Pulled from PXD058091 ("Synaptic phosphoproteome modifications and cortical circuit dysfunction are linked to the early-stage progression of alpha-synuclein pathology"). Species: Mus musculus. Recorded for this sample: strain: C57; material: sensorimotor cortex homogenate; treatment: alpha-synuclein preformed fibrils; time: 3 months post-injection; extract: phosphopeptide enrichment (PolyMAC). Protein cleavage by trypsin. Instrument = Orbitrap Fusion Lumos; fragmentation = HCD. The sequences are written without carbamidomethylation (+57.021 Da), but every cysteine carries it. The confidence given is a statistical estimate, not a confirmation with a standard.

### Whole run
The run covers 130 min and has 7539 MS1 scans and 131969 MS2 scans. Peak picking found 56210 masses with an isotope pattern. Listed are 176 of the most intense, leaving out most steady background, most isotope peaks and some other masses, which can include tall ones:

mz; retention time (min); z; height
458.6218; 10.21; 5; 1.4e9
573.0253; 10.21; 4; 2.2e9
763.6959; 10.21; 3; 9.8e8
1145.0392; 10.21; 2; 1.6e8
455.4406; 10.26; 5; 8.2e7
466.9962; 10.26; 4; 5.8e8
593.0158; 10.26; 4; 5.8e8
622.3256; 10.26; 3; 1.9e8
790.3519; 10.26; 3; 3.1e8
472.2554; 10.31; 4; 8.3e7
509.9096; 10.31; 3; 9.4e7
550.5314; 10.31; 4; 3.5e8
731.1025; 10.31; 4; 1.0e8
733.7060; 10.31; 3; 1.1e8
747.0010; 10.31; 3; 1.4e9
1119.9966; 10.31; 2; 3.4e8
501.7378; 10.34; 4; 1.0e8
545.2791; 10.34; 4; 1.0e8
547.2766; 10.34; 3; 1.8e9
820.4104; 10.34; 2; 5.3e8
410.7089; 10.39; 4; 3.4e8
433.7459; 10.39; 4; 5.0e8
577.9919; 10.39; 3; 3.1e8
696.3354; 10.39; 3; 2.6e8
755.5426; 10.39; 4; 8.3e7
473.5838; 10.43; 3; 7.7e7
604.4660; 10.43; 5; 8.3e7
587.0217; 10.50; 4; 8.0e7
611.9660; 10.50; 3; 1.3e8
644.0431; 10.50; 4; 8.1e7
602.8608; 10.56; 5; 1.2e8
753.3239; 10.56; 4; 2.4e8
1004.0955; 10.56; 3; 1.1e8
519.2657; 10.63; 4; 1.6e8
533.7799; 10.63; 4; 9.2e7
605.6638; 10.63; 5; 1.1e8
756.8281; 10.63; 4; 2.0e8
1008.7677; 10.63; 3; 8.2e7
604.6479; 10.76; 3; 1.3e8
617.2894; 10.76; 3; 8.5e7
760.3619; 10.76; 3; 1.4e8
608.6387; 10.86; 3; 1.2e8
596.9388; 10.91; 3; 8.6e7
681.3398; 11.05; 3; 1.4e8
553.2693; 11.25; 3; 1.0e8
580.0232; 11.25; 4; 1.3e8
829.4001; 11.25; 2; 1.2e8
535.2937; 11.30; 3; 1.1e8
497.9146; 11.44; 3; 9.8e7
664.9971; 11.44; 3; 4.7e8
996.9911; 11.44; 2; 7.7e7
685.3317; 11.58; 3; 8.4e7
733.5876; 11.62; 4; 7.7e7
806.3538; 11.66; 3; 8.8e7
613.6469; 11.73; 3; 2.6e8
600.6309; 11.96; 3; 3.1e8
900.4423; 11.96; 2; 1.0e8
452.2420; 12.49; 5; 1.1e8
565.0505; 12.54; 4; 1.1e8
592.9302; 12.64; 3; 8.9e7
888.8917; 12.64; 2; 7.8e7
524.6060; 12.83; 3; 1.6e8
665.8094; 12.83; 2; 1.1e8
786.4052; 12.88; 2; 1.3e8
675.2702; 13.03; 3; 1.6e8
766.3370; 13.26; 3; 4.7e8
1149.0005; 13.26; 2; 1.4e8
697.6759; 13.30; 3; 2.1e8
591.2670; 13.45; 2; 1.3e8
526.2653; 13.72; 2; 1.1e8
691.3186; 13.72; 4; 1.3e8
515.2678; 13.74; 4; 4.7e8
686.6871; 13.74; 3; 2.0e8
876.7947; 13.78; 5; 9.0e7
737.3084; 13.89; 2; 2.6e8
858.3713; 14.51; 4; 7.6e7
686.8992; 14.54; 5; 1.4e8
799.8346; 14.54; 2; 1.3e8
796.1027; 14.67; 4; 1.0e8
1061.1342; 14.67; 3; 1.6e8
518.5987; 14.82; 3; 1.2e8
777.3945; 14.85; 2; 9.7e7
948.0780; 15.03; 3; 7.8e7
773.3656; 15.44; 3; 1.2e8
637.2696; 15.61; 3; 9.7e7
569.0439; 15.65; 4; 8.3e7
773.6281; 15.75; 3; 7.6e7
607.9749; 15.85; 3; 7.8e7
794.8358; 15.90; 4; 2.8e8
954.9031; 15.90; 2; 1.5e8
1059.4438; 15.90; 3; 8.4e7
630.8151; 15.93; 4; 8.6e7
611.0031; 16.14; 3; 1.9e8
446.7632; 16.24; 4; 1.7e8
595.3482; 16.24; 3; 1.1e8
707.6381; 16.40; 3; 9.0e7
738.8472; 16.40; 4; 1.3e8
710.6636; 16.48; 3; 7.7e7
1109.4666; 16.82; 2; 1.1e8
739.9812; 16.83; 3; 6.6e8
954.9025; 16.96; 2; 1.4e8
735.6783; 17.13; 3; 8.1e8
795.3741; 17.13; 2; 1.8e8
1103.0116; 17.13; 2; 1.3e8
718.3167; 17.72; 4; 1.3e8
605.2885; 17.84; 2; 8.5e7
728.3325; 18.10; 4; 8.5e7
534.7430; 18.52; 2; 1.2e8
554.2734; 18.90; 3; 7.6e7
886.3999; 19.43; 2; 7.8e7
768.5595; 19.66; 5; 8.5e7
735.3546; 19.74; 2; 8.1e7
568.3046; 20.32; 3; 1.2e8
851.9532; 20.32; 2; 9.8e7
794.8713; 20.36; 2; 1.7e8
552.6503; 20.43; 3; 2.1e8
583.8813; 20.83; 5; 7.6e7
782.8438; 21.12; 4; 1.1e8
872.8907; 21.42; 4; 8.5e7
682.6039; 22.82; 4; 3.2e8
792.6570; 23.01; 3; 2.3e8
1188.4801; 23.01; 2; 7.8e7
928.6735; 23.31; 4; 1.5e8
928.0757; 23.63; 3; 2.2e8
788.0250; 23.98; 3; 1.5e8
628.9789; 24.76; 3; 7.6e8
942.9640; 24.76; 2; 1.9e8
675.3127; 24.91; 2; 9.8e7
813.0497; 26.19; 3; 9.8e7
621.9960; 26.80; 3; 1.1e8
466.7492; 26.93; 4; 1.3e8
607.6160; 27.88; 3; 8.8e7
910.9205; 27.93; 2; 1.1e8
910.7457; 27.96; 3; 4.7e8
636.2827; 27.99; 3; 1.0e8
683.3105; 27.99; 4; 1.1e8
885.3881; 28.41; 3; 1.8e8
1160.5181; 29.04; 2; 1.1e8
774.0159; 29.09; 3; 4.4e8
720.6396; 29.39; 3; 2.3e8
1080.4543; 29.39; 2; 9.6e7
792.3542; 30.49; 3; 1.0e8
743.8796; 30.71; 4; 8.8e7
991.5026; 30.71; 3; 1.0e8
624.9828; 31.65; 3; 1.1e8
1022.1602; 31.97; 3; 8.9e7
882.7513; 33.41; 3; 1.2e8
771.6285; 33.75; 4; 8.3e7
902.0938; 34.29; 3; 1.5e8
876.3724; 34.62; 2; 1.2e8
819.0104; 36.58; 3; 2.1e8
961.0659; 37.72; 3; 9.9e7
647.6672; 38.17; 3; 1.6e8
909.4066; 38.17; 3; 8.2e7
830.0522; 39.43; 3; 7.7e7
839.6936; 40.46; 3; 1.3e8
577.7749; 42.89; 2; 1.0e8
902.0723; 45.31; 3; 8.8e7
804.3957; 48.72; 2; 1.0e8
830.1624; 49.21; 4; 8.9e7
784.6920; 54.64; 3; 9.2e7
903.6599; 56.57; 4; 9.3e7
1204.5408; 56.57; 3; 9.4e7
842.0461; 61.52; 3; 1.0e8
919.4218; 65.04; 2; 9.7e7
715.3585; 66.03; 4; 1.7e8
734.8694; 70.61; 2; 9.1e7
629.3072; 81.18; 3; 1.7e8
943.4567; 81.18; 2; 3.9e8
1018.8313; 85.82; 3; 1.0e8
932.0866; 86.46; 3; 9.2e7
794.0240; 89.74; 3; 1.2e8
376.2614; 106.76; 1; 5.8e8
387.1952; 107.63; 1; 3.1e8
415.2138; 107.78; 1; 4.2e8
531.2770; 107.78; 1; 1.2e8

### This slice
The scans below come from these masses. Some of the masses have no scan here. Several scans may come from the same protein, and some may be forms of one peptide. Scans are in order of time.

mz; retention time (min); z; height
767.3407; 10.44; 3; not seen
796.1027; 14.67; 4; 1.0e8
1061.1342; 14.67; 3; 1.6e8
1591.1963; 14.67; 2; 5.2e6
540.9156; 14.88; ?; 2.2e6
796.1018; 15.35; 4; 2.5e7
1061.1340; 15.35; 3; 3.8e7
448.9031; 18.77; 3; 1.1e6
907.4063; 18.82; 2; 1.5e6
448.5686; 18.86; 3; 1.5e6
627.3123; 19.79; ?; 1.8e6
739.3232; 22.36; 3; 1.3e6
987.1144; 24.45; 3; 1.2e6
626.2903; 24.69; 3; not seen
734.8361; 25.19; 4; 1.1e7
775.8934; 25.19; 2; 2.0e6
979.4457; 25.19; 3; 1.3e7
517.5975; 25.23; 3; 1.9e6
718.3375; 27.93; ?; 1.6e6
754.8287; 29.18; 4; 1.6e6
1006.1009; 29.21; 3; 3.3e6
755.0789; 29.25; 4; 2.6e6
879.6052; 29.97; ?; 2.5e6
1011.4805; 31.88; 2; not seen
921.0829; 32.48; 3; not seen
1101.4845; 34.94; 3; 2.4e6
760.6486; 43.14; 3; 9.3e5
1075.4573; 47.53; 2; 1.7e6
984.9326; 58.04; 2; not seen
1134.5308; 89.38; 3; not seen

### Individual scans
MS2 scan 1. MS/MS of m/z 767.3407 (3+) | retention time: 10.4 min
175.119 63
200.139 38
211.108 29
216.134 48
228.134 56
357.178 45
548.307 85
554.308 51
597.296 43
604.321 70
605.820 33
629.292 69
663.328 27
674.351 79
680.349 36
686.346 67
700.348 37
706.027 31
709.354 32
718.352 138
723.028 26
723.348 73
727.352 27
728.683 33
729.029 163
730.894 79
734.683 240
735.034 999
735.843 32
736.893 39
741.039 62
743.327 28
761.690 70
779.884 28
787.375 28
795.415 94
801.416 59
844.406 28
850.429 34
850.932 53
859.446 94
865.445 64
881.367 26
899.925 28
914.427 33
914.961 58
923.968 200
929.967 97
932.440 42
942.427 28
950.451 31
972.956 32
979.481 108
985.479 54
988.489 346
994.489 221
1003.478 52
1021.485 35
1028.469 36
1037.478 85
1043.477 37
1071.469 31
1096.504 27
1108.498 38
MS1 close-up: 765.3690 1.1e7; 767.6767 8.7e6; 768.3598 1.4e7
Fragment assignments:
- parent-H3PO4³⁺, 734.683
- y22-H3PO4²⁺, 1037.478
- b7, 629.292
- y11-H3PO4, 1003.478
- y10-H3PO4, 932.440
- y2-H2O, 200.139
- b22-H3PO4²⁺, 1028.469
- a10, 914.427
- b11, 1071.469
- b10, 942.427
- y16-H3PO4²⁺, 787.375
Proposed sequence: KGEGDAAPSEEKAGSAETES(+79.97)AAK
Confidence: 40%
Other contenders: KGEGDAAPSEEKAGS(+79.97)AETESAAK 30%; KGEGDAAPSEEKAGSAET(+79.97)ESAAK 20%
Positional isomers that this scan does not fully resolve.
From: Neuromodulin (Gap43, P06837)

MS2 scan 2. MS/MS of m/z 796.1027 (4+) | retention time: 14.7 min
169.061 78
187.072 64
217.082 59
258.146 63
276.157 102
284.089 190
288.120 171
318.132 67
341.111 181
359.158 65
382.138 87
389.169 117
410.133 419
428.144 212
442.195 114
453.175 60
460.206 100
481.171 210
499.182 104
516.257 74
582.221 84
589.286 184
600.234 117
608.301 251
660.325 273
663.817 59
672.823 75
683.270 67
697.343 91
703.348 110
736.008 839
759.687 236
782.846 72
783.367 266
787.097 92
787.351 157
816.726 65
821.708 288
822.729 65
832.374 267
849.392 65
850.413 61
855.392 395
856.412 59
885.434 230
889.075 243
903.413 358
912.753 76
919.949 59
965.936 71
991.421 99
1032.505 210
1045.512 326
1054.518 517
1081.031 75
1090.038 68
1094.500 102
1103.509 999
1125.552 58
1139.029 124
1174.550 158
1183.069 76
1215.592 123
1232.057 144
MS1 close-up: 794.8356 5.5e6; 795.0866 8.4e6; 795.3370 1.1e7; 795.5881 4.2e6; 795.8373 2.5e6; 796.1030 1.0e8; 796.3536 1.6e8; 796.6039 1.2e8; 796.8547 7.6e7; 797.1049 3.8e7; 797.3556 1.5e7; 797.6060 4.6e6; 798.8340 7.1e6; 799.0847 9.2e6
Fragment assignments:
- y21²⁺, 1103.509
- y21³⁺, 736.008
- y21-H3PO4²⁺, 1054.518
- y25³⁺, 855.392
- y9, 903.413
- y24³⁺, 821.708
- y6, 660.325
- y8, 832.374
- y23³⁺, 783.367
- y12²⁺, 608.301
- y26³⁺, 889.075
- y22³⁺, 759.687
- y17²⁺, 885.434
- b5-H2O, 428.144
- b3-H2O, 284.089
- y5, 589.286
- b4-H2O, 341.111
- internal TDA, 288.120
- y23²⁺, 1174.550
- y24²⁺, 1232.057
- y22²⁺, 1139.029
- y12, 1215.592
- internal ATTD, 389.169
- b7-H2O, 600.234
- b6-H2O, 499.182
- y21-H2O²⁺, 1094.500
- y2, 276.157
- b2-H2O, 169.061
- y24-H3PO4²⁺, 1183.069
- y27³⁺, 912.753
- y13²⁺, 672.823
- y10²⁺, 516.257
- y22-H3PO4²⁺, 1090.038
- internal TTD, 318.132
- internal TDAA, 359.158
- b2, 187.072
- y2-H2O, 258.146
- internal TD, 217.082
- y18-H3PO4²⁺, 919.949
- y13-H2O²⁺, 663.817
- y23-H3PO4²⁺, 1125.552
Proposed sequence: EGDGSATTDAAPATS(+79.97)PKAEEPSKAGDAPSEEK
Confidence: 98%
From: Neuromodulin (Gap43, P06837)

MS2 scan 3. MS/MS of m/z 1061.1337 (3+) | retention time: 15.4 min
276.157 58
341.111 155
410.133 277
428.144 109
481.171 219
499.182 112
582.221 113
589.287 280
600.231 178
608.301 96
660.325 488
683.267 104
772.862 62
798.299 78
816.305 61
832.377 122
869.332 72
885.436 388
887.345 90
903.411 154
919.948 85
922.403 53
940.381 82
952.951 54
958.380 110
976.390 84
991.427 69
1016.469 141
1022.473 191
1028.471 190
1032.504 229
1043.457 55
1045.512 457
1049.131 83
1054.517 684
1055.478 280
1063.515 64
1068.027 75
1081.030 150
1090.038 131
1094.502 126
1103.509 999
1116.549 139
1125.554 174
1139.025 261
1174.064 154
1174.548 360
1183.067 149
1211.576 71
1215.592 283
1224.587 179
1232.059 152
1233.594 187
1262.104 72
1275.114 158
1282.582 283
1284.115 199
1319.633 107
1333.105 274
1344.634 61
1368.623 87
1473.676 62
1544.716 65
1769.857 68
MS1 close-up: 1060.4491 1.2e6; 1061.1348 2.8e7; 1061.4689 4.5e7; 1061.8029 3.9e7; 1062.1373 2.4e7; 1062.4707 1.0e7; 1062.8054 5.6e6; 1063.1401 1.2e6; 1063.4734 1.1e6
The same neutral mass as scan 2, at another charge. Shared peaks include scan 2's y9, y12, y12²⁺, y17²⁺, y21²⁺, y22²⁺, y23²⁺ and y24²⁺.
Fragment assignments:
- y21²⁺, 1103.509
- y21-H3PO4²⁺, 1054.517
- y6, 660.325
- y17²⁺, 885.436
- y23²⁺, 1174.548
- y12, 1215.592
- y25²⁺, 1282.582
- y5, 589.287
- y26²⁺, 1333.105
- y22²⁺, 1139.025
- y26-H3PO4²⁺, 1284.115
- parent-H3PO4³⁺, 1028.471
- y25-H3PO4²⁺, 1233.594
- b7-H2O, 600.231
- y23-H3PO4²⁺, 1125.554
- b4-H2O, 341.111
- y9, 903.411
- y24²⁺, 1232.059
- y24-H3PO4²⁺, 1183.067
- y22-H3PO4²⁺, 1090.038
- y21-H2O²⁺, 1094.502
- y8, 832.377
- b6-H2O, 499.182
- b11-H2O, 958.380
- b5-H2O, 428.144
- y27-H3PO4²⁺, 1319.633
- y12²⁺, 608.301
- b10-H2O, 887.345
- y27²⁺, 1368.623
- y18-H3PO4²⁺, 919.948
- b11, 976.390
- y17, 1769.857
- y15, 1544.716
- y14, 1473.676
- y15²⁺, 772.862
- b9-H2O, 816.305
- y13, 1344.634
- y2, 276.157
Proposed sequence: EGDGSATTDAAPATS(+79.97)PKAEEPSKAGDAPSEEK
Confidence: 98%
From: Neuromodulin (Gap43, P06837)

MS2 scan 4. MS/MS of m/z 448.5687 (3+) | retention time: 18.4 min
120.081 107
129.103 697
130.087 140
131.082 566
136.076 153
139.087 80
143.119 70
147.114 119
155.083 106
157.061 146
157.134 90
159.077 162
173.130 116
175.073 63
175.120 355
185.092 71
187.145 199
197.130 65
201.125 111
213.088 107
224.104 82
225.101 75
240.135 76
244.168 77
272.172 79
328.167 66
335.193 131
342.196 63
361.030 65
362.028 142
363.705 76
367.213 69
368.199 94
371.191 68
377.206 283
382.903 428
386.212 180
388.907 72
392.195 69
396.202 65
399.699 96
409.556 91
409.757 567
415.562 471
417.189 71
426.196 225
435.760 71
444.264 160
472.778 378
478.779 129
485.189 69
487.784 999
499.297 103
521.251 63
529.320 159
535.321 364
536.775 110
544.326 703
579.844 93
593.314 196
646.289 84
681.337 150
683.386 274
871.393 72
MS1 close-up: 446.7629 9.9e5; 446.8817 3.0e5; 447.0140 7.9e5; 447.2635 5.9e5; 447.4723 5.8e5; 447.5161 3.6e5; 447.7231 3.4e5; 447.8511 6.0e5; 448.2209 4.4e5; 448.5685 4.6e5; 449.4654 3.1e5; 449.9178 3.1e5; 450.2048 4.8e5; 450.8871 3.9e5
Fragment assignments:
- b10-H3PO4²⁺, 487.784
- y10-H3PO4²⁺, 544.326
- y7²⁺, 409.757
- a2, 131.082
- y1, 175.120
- y10²⁺, 593.314
- b2, 159.077
- y8-H3PO4²⁺, 444.264
- y9²⁺, 536.775
- y11-H3PO4²⁺, 579.844
- y2, 272.172
- a3, 244.168
Proposed sequence: SAISS(+79.97)PPRPVPR
Confidence: 95%
From: Dendrin (Ddn, Q80TS7)

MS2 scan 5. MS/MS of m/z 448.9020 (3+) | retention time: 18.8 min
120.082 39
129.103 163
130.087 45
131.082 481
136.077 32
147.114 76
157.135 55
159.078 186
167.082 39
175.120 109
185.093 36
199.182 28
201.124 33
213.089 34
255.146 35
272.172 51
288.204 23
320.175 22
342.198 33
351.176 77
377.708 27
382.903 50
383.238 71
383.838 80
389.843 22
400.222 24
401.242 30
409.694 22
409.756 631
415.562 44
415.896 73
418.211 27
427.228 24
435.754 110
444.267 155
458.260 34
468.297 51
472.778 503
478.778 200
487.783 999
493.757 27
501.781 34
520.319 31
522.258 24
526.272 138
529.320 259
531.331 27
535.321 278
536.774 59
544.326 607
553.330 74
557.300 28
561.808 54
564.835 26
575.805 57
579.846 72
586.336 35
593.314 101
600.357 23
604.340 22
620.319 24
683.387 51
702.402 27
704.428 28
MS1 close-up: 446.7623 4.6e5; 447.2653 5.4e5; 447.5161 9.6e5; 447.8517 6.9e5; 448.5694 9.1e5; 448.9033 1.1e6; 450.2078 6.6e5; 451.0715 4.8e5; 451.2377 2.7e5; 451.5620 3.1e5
Fragment assignments:
- b10-H3PO4²⁺, 487.783
- y7²⁺, 409.756
- y10-H3PO4²⁺, 544.326
- a2, 131.082
- b2, 159.078
- y8-H3PO4²⁺, 444.267
- y1, 175.120
- y10²⁺, 593.314
- y11-H3PO4²⁺, 579.846
- y9²⁺, 536.774
- y4, 468.297
- y2, 272.172
- y2-NH3, 255.146
- internal IS, 201.124
- y7-NH3²⁺, 401.242
- y6-NH3, 704.428
- y11-NH3²⁺, 620.319
Proposed sequence: SAISS(+79.97)PPRPVPR selected as M+1
Confidence: 95%
From: Dendrin (Ddn, Q80TS7)

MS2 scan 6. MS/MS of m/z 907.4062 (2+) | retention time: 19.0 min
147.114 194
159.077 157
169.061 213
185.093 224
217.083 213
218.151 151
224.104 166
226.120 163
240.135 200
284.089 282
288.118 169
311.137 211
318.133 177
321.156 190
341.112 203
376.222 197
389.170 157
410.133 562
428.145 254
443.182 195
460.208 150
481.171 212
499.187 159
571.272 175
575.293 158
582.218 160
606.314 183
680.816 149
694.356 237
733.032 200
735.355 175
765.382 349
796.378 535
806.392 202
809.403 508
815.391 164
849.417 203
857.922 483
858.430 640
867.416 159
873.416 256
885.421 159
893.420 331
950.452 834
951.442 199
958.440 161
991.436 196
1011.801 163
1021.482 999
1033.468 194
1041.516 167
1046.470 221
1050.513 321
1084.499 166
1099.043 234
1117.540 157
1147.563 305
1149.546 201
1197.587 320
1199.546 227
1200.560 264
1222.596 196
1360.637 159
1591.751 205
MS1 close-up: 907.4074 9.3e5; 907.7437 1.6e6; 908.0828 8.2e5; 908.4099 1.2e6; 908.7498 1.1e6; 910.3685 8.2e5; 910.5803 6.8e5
Fragment assignments:
- y11, 1021.482
- y10, 950.452
- y9, 893.420
- y8, 806.392
- b3, 240.135
- y4, 376.222
- y1, 147.114
- y6, 606.314
- internal TES, 318.133
- y7, 735.355
- internal SAE, 288.118
- y12²⁺, 575.293
- internal SAET, 389.170
- y2, 218.151
Proposed sequence: AAPS(+79.97)EEKAGSAETESAAK
Confidence: 99%
From: Neuromodulin (Gap43, P06837)

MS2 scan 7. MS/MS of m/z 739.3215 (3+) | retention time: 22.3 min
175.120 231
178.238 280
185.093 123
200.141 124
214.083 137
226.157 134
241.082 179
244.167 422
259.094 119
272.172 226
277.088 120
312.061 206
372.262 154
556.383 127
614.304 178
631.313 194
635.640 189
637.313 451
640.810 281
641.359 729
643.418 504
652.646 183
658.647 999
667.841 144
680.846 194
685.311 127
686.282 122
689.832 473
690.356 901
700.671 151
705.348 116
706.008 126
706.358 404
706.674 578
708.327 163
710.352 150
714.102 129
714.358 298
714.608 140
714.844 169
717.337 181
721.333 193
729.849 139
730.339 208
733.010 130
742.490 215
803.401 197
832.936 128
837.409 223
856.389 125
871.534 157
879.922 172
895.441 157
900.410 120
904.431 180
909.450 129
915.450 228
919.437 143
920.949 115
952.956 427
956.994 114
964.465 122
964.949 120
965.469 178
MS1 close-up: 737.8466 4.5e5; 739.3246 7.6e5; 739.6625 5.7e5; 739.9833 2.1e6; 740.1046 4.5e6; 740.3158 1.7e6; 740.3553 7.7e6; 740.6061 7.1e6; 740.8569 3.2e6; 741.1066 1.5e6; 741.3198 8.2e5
Fragment assignments:
- parent-H3PO4³⁺, 706.674
- y6, 643.418
- y18²⁺, 952.956
- y2, 244.167
- y7, 742.490
- b3, 312.061
- y15²⁺, 803.401
- y18³⁺, 635.640
- y17²⁺, 904.431
- y8, 871.534
- y3, 372.262
- b3-H3PO4, 214.083
- y2-H2O, 226.157
- y5, 556.383
Proposed sequence: SGS(+79.97)PSDNSGAEEM(+15.99)EVSLAKPK
Confidence: 55%
Other contenders: S(+79.97)GSPSDNSGAEEM(+15.99)EVSLAKPK 35%
Positional isomers that this scan does not fully resolve.
From: RAC-alpha serine/threonine-protein kinase (Akt1, P31750)

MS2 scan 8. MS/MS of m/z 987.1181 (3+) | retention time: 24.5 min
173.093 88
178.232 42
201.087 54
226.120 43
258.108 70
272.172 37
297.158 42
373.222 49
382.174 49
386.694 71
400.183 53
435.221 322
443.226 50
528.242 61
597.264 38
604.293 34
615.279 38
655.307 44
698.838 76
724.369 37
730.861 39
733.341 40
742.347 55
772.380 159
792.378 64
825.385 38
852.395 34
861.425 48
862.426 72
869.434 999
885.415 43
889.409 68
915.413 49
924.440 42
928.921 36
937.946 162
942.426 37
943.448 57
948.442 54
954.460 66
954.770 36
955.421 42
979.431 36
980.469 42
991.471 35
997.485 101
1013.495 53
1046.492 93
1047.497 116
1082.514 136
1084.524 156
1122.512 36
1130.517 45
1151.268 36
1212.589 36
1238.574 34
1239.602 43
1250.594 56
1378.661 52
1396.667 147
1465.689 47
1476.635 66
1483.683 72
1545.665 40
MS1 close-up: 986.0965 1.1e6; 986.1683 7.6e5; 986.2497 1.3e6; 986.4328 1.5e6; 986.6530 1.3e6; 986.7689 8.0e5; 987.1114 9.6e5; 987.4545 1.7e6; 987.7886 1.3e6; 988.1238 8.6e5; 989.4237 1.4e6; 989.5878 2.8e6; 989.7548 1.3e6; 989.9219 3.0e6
Fragment assignments:
- y8, 869.434
- y8²⁺, 435.221
- y7, 772.380
- y10, 1084.524
- y13, 1396.667
- b11-H3PO4, 1082.514
- y9, 997.485
- y13²⁺, 698.838
- y14, 1483.683
- y7²⁺, 386.694
- b14, 1476.635
- parent-H3PO4³⁺, 954.460
- internal PSQSQ, 528.242
- b13-H3PO4, 1250.594
- y14²⁺, 742.347
- b10, 1013.495
- internal QSPS, 400.183
- b14-H3PO4, 1378.661
- b4, 443.226
- y3, 373.222
- b15-H3PO4, 1465.689
- b6, 655.307
- internal QP, 226.120
- b3-H2O, 297.158
- y9-NH3, 980.469
- b15-H2O, 1545.665
- b17-H3PO4²⁺, 825.385
- y2, 272.172
- y11, 1212.589
- y5, 604.293
Proposed sequence: AKDQPDGTSLS(+79.97)PAQSPSQSQPPAACTPR
Confidence: 98%
From: Myosin phosphatase Rho-interacting protein (Mprip, P97434)

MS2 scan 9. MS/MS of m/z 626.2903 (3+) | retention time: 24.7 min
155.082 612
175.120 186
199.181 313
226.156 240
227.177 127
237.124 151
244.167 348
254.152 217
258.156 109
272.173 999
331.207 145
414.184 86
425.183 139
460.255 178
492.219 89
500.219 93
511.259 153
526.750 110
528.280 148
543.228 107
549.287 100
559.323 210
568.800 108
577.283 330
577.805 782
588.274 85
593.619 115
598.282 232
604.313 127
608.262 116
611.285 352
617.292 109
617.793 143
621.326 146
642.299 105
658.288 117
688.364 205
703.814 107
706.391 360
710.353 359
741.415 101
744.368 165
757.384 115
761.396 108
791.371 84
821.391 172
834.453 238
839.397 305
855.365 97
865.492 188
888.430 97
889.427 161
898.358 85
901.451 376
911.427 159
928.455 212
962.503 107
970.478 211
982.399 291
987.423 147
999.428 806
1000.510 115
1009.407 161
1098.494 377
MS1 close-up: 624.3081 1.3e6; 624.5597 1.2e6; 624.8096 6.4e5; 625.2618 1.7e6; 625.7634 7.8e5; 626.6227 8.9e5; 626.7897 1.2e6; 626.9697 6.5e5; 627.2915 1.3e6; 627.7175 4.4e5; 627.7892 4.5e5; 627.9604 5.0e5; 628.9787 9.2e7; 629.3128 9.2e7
Fragment assignments:
- y6, 706.391
- y7, 834.453
- y5, 559.323
- y1, 175.120
- y4, 460.255
- y3, 331.207
- parent-H3PO4³⁺, 593.619
- b2, 258.156
- y8, 962.503
- b4, 492.219
Proposed sequence: RTSM(+15.99)GGT(+79.97)QQQFVEGVR
Confidence: 80%
Other contenders: RTS(+79.97)M(+15.99)GGTQQQFVEGVR 10%
Positional isomers that this scan does not fully resolve.
From: Catenin beta-1 (Ctnnb1, Q02248)

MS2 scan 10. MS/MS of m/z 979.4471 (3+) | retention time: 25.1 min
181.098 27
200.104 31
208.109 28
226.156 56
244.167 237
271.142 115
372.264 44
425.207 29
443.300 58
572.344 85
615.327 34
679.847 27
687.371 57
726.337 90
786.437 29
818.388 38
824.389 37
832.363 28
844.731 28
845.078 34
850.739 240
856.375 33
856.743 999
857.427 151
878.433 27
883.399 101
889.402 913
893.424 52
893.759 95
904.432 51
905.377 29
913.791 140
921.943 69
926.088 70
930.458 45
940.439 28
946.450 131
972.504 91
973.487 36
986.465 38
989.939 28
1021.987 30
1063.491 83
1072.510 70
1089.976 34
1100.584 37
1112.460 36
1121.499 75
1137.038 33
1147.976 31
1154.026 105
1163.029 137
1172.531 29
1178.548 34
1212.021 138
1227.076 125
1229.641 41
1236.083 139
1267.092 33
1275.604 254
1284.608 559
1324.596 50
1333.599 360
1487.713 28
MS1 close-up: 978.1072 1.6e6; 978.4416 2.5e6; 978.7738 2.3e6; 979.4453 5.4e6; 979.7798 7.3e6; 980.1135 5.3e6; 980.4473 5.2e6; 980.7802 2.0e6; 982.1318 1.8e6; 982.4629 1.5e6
Fragment assignments:
- y24³⁺, 889.402
- y24-H3PO4²⁺, 1284.608
- y24²⁺, 1333.599
- y2, 244.167
- y23-H3PO4²⁺, 1236.083
- b3, 271.142
- y9, 972.504
- y5, 572.344
- y20²⁺, 1121.499
- y20-H3PO4²⁺, 1072.510
- y17-H3PO4²⁺, 921.943
- y4, 443.300
- y6, 687.371
- y2-H2O, 226.156
- y24-H2O²⁺, 1324.596
- y3, 372.264
- y11, 1229.641
- y18-H3PO4²⁺, 986.465
- y11²⁺, 615.327
- y21-H3PO4²⁺, 1137.038
- y19-H3PO4²⁺, 1021.987
- y7, 786.437
- internal PPTE, 425.207
- y12²⁺, 679.847
- y16-H3PO4²⁺, 878.433
Proposed sequence: AAQPPTETAESS(+79.97)QAEEEKDAVDEAKPK
Confidence: 85%
Other contenders: AAQPPTETAES(+79.97)SQAEEEKDAVDEAKPK 15%
Positional isomers that this scan does not fully resolve.
From: Neuromodulin (Gap43, P06837)

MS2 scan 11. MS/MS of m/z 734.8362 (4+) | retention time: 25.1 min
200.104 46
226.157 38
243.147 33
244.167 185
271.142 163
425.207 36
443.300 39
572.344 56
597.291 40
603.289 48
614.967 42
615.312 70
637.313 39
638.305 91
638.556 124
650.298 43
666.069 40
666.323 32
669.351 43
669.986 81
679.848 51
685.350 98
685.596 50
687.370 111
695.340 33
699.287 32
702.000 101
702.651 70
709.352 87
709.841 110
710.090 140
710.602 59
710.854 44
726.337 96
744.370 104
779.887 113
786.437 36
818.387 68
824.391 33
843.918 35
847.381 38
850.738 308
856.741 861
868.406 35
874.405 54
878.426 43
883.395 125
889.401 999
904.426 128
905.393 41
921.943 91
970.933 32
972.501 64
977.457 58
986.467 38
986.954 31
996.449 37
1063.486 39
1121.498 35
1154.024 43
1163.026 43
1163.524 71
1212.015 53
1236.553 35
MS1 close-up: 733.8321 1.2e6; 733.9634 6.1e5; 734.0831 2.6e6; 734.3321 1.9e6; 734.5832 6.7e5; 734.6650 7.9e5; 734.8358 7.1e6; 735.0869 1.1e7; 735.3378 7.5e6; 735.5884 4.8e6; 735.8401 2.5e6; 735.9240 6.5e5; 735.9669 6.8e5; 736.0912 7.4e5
Same neutral mass as scan 10, in a different charge state and at about the same time. Recurring here: that scan's y4, y5, y6, y7, y9, y12²⁺, y20²⁺ and y24³⁺.
Fragment assignments:
- y24³⁺, 889.401
- y2, 244.167
- b3, 271.142
- y14²⁺, 779.887
- y6, 687.370
- y13²⁺, 744.370
- y17-H3PO4²⁺, 921.943
- y9, 972.501
- y5, 572.344
- y12²⁺, 679.848
- internal AQ, 200.104
- y16-H3PO4²⁺, 878.426
- internal PPTETA, 597.291
- y4, 443.300
- y2-H2O, 226.157
- y18-H3PO4²⁺, 986.467
- internal PPTE, 425.207
- y7, 786.437
- y22²⁺, 1236.553
- y15²⁺, 843.918
- y20²⁺, 1121.498
- a3, 243.147
- b7, 695.340
- y17²⁺, 970.933
Proposed sequence: AAQPPTETAESS(+79.97)QAEEEKDAVDEAKPK
Confidence: 80%
Other contenders: AAQPPTETAES(+79.97)SQAEEEKDAVDEAKPK 20%
Positional isomers that this scan does not fully resolve.
From: Neuromodulin (Gap43, P06837)

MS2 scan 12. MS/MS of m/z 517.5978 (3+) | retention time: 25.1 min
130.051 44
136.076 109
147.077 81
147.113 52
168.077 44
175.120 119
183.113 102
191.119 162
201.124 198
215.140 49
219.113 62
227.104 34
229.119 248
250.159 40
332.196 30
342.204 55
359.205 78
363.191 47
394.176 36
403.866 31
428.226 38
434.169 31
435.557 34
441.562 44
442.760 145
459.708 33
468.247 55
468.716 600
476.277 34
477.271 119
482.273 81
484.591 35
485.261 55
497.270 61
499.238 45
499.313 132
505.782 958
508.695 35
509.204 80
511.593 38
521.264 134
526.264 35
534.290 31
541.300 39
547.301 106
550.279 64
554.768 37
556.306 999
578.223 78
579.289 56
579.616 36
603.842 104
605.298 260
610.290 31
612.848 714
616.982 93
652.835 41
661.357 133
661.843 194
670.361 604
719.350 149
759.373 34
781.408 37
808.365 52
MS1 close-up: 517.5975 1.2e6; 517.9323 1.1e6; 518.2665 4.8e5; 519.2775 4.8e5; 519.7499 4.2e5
Fragment assignments:
- y12-H3PO4²⁺, 556.306
- y11-H3PO4²⁺, 505.782
- y13-H3PO4²⁺, 612.848
- y14-H3PO4²⁺, 670.361
- y12²⁺, 605.298
- b2, 229.119
- a2, 201.124
- y13²⁺, 661.843
- y14²⁺, 719.350
- y9²⁺, 442.760
- y4, 499.313
- y1, 175.120
- y10-H3PO4²⁺, 477.271
- b3, 342.204
- internal LT, 215.140
- y13³⁺, 441.562
- y13-H2O²⁺, 652.835
- y4²⁺, 250.159
- parent-H2O³⁺, 511.593
- y11²⁺, 554.768
- y10²⁺, 526.264
- y12³⁺, 403.866
Proposed sequence: LDLTGS(+79.97)GGTAVPARR
Confidence: 99%
From: Heat shock 70 kDa protein 12A (Hspa12a, Q8K0U4)

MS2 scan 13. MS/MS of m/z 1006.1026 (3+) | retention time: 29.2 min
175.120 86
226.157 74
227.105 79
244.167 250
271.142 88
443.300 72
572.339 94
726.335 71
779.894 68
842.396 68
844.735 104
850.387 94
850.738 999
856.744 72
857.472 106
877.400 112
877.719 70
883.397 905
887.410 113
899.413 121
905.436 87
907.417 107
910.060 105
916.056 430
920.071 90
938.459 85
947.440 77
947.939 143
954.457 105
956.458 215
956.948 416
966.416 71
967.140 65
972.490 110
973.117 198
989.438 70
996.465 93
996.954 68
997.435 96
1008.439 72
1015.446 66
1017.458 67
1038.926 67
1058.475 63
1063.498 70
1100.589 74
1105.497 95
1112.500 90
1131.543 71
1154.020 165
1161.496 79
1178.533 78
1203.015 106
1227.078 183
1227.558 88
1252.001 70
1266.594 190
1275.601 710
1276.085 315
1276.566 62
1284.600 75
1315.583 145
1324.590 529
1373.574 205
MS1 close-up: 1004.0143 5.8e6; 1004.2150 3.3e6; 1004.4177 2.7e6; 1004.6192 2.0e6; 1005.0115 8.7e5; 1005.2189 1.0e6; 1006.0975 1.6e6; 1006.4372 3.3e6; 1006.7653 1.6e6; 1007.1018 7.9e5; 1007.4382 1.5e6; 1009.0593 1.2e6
Against scan 10, the neutral mass is about 79.97 Da heavier. The peaks in common include that scan's b3, y2, y4, y5 and y9. Moved by the same mass, divided by the ion's charge: that scan's y20²⁺ to 1161.496, y24²⁺ to 1373.574, y24³⁺ to 916.056.
Fragment assignments:
- y24-H3PO4²⁺, 1324.590
- y24³⁺, 916.056
- y2, 244.167
- y24²⁺, 1373.574
- y9, 972.490
- y8, 857.472
- b9-NH3, 850.387
- y5, 572.339
- b10, 996.465
- y20-H3PO4²⁺, 1112.500
- b3, 271.142
- y20²⁺, 1161.496
- y10, 1100.589
- y2-H2O, 226.157
- y4, 443.300
- y14²⁺, 779.894
Proposed sequence: AAQPPTETAES(+79.97)S(+79.97)QAEEEKDAVDEAKPK
Confidence: 75%
Other contenders: AAQPPTET(+79.97)AES(+79.97)SQAEEEKDAVDEAKPK 5%
Positional isomers that this scan does not fully resolve.
From: Neuromodulin (Gap43, P06837), if the peptide is right

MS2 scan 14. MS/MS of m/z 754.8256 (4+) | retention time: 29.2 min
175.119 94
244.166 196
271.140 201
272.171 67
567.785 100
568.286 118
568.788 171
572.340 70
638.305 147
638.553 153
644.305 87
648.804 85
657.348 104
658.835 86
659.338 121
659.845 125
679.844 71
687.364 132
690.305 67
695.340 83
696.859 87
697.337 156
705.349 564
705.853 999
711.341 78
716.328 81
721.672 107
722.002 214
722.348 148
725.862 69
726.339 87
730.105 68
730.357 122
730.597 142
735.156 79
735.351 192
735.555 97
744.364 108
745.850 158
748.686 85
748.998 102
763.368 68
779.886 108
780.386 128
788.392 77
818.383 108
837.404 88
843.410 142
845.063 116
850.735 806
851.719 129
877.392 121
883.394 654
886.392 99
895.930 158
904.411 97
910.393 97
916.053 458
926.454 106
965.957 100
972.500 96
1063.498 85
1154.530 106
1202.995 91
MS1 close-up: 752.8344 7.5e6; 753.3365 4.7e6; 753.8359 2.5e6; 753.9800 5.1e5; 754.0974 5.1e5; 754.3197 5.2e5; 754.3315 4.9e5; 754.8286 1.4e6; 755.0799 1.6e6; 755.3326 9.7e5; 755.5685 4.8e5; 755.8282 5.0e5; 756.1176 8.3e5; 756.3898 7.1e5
Fragment assignments:
- y24³⁺, 916.053
- b3, 271.140
- y2, 244.166
- y6, 687.364
- y14²⁺ isotope, 780.386
- y14²⁺, 779.886
- y13²⁺, 744.364
- y9, 972.500
- b7, 695.340
- y12²⁺, 679.844
- y5, 572.340
Proposed sequence: AAQPPTETAES(+79.97)S(+79.97)QAEEEKDAVDEAKPK
Confidence: 45%
Other contenders: AAQPPTET(+79.97)AES(+79.97)SQAEEEKDAVDEAKPK 20%; AAQPPTET(+79.97)AESS(+79.97)QAEEEKDAVDEAKPK 15%; AAQPPT(+79.97)ETAES(+79.97)SQAEEEKDAVDEAKPK 5%
Positional isomers that this scan does not fully resolve.
From: Neuromodulin (Gap43, P06837)

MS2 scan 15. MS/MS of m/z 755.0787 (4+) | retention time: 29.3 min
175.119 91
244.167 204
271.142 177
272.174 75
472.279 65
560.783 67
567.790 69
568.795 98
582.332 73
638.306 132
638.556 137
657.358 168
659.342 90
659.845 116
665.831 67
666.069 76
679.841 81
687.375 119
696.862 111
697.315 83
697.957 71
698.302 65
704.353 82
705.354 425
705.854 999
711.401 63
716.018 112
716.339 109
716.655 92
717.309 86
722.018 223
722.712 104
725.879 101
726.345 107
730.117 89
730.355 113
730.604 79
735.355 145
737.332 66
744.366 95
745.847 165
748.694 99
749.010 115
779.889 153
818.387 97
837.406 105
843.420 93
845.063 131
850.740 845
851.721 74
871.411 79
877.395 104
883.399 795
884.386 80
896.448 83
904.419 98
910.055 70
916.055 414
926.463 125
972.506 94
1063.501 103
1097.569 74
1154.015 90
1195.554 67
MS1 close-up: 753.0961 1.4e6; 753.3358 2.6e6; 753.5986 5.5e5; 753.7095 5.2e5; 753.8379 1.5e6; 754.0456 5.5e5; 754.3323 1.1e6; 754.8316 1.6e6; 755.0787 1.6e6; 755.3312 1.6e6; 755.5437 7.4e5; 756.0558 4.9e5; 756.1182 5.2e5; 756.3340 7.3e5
Fragment assignments:
- y24³⁺, 916.055
- y2, 244.167
- b3, 271.142
- y14²⁺, 779.889
- y6, 687.375
- y13²⁺, 744.366
- y9, 972.506
- y12²⁺, 679.841
Proposed sequence: AAQPPTETAES(+79.97)S(+79.97)QAEEEKDAVDEAKPK selected as M+1
Confidence: 20%
Other contenders: AAQPPTET(+79.97)AES(+79.97)SQAEEEKDAVDEAKPK selected as M+1 20%; AAQPPT(+79.97)ETAES(+79.97)SQAEEEKDAVDEAKPK selected as M+1 15%; AAQPPTET(+79.97)AESS(+79.97)QAEEEKDAVDEAKPK selected as M+1 10%
Positional isomers that this scan does not fully resolve.
From: Neuromodulin (Gap43, P06837), if the peptide is right

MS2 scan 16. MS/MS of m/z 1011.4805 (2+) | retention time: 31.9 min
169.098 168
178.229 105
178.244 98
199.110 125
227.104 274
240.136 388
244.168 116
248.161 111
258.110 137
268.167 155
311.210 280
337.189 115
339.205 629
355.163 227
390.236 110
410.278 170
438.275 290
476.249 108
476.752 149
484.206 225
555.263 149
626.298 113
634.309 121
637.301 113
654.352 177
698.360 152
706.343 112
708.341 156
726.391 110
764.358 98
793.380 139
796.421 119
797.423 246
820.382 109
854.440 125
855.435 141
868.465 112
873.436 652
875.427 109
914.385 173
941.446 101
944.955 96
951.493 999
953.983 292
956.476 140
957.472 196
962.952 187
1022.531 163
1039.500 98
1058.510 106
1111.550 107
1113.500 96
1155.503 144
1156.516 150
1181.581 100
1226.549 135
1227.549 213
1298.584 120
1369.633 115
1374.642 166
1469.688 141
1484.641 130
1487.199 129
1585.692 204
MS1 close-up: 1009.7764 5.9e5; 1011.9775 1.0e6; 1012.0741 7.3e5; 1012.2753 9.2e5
Fragment assignments:
- y9, 873.436
- b4, 339.205
- internal PAA, 240.136
- b5, 438.275
- a4, 311.210
- internal PAAED, 484.206
- b7, 654.352
- a5, 410.278
- b3, 268.167
- y11, 1155.503
- y9-H2O, 855.435
- y10-H3PO4, 956.476
- internal DAA, 258.110
- y12, 1226.549
- y6, 634.309
- b9, 796.421
- y2, 248.161
- y4, 390.236
Proposed sequence: VPAAVTDAAATT(+79.97)PAAEDAATK
Confidence: 95%
From: Neuromodulin (Gap43, P06837)

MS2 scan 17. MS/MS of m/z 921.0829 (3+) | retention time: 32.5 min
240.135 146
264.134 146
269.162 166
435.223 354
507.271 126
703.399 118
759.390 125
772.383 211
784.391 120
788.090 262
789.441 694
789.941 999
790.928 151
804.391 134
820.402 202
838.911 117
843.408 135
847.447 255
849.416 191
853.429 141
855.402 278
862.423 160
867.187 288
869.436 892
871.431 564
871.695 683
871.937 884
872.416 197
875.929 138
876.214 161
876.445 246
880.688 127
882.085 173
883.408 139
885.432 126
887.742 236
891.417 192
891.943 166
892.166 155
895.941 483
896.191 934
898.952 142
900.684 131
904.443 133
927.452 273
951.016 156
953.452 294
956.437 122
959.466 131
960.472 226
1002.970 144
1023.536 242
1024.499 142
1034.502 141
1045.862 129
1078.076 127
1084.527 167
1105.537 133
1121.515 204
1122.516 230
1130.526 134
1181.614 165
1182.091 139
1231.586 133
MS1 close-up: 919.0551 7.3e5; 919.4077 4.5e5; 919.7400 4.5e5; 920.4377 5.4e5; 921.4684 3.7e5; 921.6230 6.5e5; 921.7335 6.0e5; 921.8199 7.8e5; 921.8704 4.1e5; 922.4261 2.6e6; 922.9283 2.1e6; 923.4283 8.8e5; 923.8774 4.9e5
Fragment assignments:
- y8, 869.436
- y8²⁺, 435.223
- y7, 772.383
- y10, 1084.527
Proposed sequence: DQPDGTSLSPAQS(+79.97)PSQSQPPAACTPR selected as M+1
Confidence: 15%
Other contenders: DQPDGTSLS(+79.97)PAQSPSQSQPPAACTPR selected as M+1 10%
Positional isomers that this scan does not fully resolve.
From: Myosin phosphatase Rho-interacting protein (Mprip, P97434), if the peptide is right

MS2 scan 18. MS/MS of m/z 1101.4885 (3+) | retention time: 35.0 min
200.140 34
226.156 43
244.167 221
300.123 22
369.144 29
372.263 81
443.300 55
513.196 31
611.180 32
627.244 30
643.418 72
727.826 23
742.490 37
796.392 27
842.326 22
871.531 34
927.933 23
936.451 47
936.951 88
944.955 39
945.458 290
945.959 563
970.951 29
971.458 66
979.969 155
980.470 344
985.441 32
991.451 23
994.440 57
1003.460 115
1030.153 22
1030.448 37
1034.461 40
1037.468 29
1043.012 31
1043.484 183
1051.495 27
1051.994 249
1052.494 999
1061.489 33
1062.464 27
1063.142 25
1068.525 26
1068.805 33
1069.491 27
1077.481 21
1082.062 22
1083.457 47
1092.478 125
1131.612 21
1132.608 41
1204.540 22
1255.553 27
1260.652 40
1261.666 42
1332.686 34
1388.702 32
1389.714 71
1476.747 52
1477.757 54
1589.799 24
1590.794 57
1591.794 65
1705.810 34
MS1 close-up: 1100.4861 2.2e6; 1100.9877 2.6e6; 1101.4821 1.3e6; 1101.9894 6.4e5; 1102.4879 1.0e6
Fragment assignments:
- y21-NH3²⁺, 1052.494
- y18²⁺ isotope, 945.959
- y19-H2O²⁺ isotope, 980.470
- y18²⁺, 945.458
- y21-H2O²⁺, 1051.994
- y2, 244.167
- y19-H2O²⁺, 979.969
- y18-NH3²⁺, 936.951
- y3, 372.263
- y6, 643.418
- y15 isotope, 1591.794
- y15, 1590.794
- y4, 443.300
- y18-H2O²⁺, 936.451
- y2-H2O, 226.156
- y11 isotope, 1261.666
- y11, 1260.652
- y7, 742.490
- y16, 1705.810
- y8, 871.531
- y13, 1388.702
- b3-H2O, 369.144
- internal PSD, 300.123
- y10, 1131.612
Proposed sequence: QEEETM(+15.99)DFRSGSPSDN(+0.98)SGAEEMEVSLAKPK
Confidence: 40%
Other contenders: QEEETM(+15.99)DFRSGSPSDNSGAEEMEVSLAKPK selected as M+1 10%
Either deamidation, or the instrument picked a heavier isotope.
From: RAC-alpha serine/threonine-protein kinase (Akt1, P31750), if the peptide is right

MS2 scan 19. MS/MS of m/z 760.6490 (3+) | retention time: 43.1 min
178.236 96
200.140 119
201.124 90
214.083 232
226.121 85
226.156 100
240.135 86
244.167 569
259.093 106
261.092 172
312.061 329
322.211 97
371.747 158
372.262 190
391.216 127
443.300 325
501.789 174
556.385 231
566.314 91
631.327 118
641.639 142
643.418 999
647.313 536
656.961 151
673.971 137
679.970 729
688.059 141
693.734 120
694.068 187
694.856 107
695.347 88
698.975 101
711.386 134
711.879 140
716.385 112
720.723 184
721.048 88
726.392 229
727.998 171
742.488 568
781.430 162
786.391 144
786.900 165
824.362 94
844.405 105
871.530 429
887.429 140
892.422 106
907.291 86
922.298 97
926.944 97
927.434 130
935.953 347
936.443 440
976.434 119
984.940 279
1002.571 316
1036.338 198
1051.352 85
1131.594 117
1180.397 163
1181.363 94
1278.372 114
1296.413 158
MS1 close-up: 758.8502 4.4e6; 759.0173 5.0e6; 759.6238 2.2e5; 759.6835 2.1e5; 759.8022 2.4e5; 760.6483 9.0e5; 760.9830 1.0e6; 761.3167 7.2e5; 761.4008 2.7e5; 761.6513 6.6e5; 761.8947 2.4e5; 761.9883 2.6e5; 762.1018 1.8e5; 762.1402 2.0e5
Fragment assignments:
- y6, 643.418
- y2, 244.167
- y7, 742.488
- y8, 871.530
- y18-H3PO4²⁺, 935.953
- b3, 312.061
- y4, 443.300
- y9, 1002.571
- y18²⁺, 984.940
- b3-H3PO4, 214.083
- y5, 556.385
- y3, 372.262
- y9²⁺, 501.789
- internal EM, 261.092
- y15-H3PO4²⁺ isotope, 786.900
- b12-H3PO4, 1180.397
- y7²⁺, 371.747
- y18³⁺, 656.961
- y15-H3PO4²⁺, 786.391
- y17-H3PO4²⁺, 887.429
- y18-NH3²⁺, 976.434
- internal AK, 200.140
- b12, 1278.372
- y13²⁺, 694.856
- internal EE, 259.093
- y2-H2O, 226.156
- y6²⁺, 322.211
- b10-H3PO4, 922.298
- y10²⁺, 566.314
- internal SL, 201.124
- b11-H3PO4, 1051.352
Proposed sequence: SGS(+79.97)PSDNS(+79.97)GAEEMEVSLAKPK
Confidence: 70%
Other contenders: S(+79.97)GSPSDNS(+79.97)GAEEMEVSLAKPK 15%; SGS(+79.97)PS(+79.97)DNSGAEEMEVSLAKPK 10%
Positional isomers that this scan does not fully resolve.
From: RAC-alpha serine/threonine-protein kinase (Akt1, P31750)

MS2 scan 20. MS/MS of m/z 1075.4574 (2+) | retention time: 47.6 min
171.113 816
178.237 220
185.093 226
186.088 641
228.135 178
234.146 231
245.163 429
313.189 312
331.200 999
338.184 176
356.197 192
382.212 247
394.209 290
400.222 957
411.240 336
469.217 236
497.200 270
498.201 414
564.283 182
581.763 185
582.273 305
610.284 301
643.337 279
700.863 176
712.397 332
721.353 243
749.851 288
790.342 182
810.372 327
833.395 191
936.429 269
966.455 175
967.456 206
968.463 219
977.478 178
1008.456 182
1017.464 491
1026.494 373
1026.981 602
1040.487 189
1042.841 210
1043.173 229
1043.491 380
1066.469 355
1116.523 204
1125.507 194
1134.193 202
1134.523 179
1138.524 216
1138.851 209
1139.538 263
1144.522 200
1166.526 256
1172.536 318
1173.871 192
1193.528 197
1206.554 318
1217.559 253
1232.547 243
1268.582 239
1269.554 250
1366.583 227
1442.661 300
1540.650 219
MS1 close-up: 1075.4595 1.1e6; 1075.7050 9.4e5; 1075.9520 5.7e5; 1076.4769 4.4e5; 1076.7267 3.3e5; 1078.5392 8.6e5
Fragment assignments:
- y3-NH3, 400.222
- parent-H2O²⁺, 1066.469
- b5, 610.284
- y13-H3PO4, 1442.661
- y5, 643.337
- b4, 497.200
- y11-H3PO4, 1268.582
- y11, 1366.583
- y13, 1540.650
Proposed sequence: ETEHISSPWGESS(+79.97)PEELR
Confidence: 20%
Other contenders: ETEHISSPWGES(+79.97)SPEELR 10%
Positional isomers that this scan does not fully resolve.
From: GATOR2 complex protein WDR59 (Wdr59, Q8C0M0), if the peptide is right

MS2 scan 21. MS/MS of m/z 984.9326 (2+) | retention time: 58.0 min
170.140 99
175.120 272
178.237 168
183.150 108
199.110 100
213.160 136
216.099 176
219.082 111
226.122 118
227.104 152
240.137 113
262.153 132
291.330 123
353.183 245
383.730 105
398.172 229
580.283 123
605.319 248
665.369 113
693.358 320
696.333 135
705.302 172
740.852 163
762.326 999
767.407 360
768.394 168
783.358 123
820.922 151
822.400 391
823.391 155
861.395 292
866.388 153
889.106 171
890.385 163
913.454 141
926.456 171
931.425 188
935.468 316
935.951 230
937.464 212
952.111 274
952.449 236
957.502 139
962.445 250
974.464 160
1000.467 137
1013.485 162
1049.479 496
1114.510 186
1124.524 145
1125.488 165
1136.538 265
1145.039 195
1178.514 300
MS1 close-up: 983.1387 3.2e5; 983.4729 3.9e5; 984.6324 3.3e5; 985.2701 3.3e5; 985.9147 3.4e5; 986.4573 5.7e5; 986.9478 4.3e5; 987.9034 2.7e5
Fragment assignments:
- y7, 762.326
- y10, 1049.479
- b8-H3PO4, 822.400
- b7-H3PO4, 693.358
- y11, 1178.514
- y8, 861.395
- y9, 962.445
- parent-H3PO4²⁺, 935.951
- b4, 398.172
- y6, 705.302
- y2, 262.153
- b6-H3PO4, 580.283
Proposed sequence: (-17.03)-QASQLS(+79.97)LESTVGPCGERS
Confidence: 98%
From: Regulating synaptic membrane exocytosis protein 4 (Rims4, P60191)

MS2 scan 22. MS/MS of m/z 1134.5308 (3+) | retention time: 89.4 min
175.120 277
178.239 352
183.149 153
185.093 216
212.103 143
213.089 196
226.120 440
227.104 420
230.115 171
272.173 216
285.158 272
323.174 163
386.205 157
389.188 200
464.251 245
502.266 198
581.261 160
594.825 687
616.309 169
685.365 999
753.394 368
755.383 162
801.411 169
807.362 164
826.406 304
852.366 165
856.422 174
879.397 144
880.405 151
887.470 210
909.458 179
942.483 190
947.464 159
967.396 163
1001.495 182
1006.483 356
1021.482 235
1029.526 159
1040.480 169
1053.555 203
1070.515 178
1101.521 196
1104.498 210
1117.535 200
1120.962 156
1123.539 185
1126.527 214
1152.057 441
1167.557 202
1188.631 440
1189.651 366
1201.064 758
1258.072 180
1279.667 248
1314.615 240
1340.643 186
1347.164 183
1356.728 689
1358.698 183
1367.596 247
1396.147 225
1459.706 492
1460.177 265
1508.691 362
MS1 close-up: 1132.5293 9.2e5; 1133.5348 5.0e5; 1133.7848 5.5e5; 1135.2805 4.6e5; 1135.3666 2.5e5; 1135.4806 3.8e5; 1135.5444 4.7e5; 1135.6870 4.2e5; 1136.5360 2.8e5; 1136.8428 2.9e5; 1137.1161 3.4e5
Fragment assignments:
- y6, 685.365
- y20²⁺, 1201.064
- y25-H3PO4²⁺, 1459.706
- y20-H3PO4²⁺, 1152.057
- y25²⁺, 1508.691
- y1, 175.120
- b3, 285.158
- y24²⁺, 1460.177
- y22²⁺, 1314.615
- y17²⁺, 1021.482
- y23²⁺, 1396.147
- b8, 887.470
- internal PQY, 389.188
- internal PQYL, 502.266
- y23-H3PO4²⁺, 1347.164
- b9, 1001.495
- y21²⁺, 1258.072
- internal PQYLN, 616.309
- y7, 852.366
- y8, 967.396
- internal PPQ, 323.174
- b4, 386.205
Proposed sequence: GVQTPQYLNPFDEPETFVMIKDS(+79.97)PPQSTR
Confidence: 90%
From: EH domain-binding protein 1 (Ehbp1, Q69ZW3)

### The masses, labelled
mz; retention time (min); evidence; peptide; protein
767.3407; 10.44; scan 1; KGEGDAAPSEEKAGSAETES(+79.97)AAK (site uncertain); Gap43
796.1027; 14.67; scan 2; EGDGSATTDAAPATS(+79.97)PKAEEPSKAGDAPSEEK; Gap43
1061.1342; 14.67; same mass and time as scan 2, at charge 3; EGDGSATTDAAPATS(+79.97)PKAEEPSKAGDAPSEEK; Gap43
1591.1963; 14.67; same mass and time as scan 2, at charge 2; EGDGSATTDAAPATS(+79.97)PKAEEPSKAGDAPSEEK; Gap43
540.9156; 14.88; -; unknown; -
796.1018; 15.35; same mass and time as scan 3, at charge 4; EGDGSATTDAAPATS(+79.97)PKAEEPSKAGDAPSEEK; Gap43
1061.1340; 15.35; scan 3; EGDGSATTDAAPATS(+79.97)PKAEEPSKAGDAPSEEK; Gap43
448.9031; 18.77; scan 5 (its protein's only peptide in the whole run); SAISS(+79.97)PPRPVPR selected as M+1; Ddn (rests on one peptide)
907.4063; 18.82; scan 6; AAPS(+79.97)EEKAGSAETESAAK; Gap43
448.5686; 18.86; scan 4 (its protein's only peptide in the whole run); SAISS(+79.97)PPRPVPR; Ddn (rests on one peptide)
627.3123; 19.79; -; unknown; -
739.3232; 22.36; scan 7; SGS(+79.97)PSDNSGAEEM(+15.99)EVSLAKPK (site uncertain); Akt1
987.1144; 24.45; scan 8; AKDQPDGTSLS(+79.97)PAQSPSQSQPPAACTPR; Mprip
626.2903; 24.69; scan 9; RTSM(+15.99)GGT(+79.97)QQQFVEGVR (site uncertain); Ctnnb1
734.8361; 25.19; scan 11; AAQPPTETAESS(+79.97)QAEEEKDAVDEAKPK (site uncertain); Gap43
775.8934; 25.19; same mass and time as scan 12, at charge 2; LDLTGS(+79.97)GGTAVPARR; Hspa12a
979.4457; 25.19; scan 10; AAQPPTETAESS(+79.97)QAEEEKDAVDEAKPK (site uncertain); Gap43
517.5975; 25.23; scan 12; LDLTGS(+79.97)GGTAVPARR; Hspa12a
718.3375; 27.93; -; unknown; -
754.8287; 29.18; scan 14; AAQPPTETAES(+79.97)S(+79.97)QAEEEKDAVDEAKPK (site uncertain); Gap43
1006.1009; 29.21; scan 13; AAQPPTETAES(+79.97)S(+79.97)QAEEEKDAVDEAKPK (uncertain); Gap43, if the peptide is right
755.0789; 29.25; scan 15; AAQPPTETAES(+79.97)S(+79.97)QAEEEKDAVDEAKPK selected as M+1 (only a guess); Gap43, if the peptide is right
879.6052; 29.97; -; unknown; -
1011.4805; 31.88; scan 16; VPAAVTDAAATT(+79.97)PAAEDAATK; Gap43
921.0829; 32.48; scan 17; DQPDGTSLSPAQS(+79.97)PSQSQPPAACTPR selected as M+1 (only a guess); Mprip, if the peptide is right
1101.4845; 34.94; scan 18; QEEETM(+15.99)DFRSGSPSDN(+0.98)SGAEEMEVSLAKPK (only a guess); Akt1, if the peptide is right
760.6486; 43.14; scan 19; SGS(+79.97)PSDNS(+79.97)GAEEMEVSLAKPK (site uncertain); Akt1
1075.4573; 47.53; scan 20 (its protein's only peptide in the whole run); ETEHISSPWGESS(+79.97)PEELR (only a guess); Wdr59, if the peptide is right (rests on one peptide)
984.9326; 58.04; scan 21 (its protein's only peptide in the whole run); (-17.03)-QASQLS(+79.97)LESTVGPCGERS; Rims4 (rests on one peptide)
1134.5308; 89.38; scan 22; GVQTPQYLNPFDEPETFVMIKDS(+79.97)PPQSTR; Ehbp1

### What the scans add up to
- Scans 1, 2, 3, 6, 10, 11, 14 and 16: 5 peptides of Neuromodulin (Gap43, P06837). These scans cover residues 82-136 and 161-208 of its 227 residues. Scans 13 and 15 may belong here too.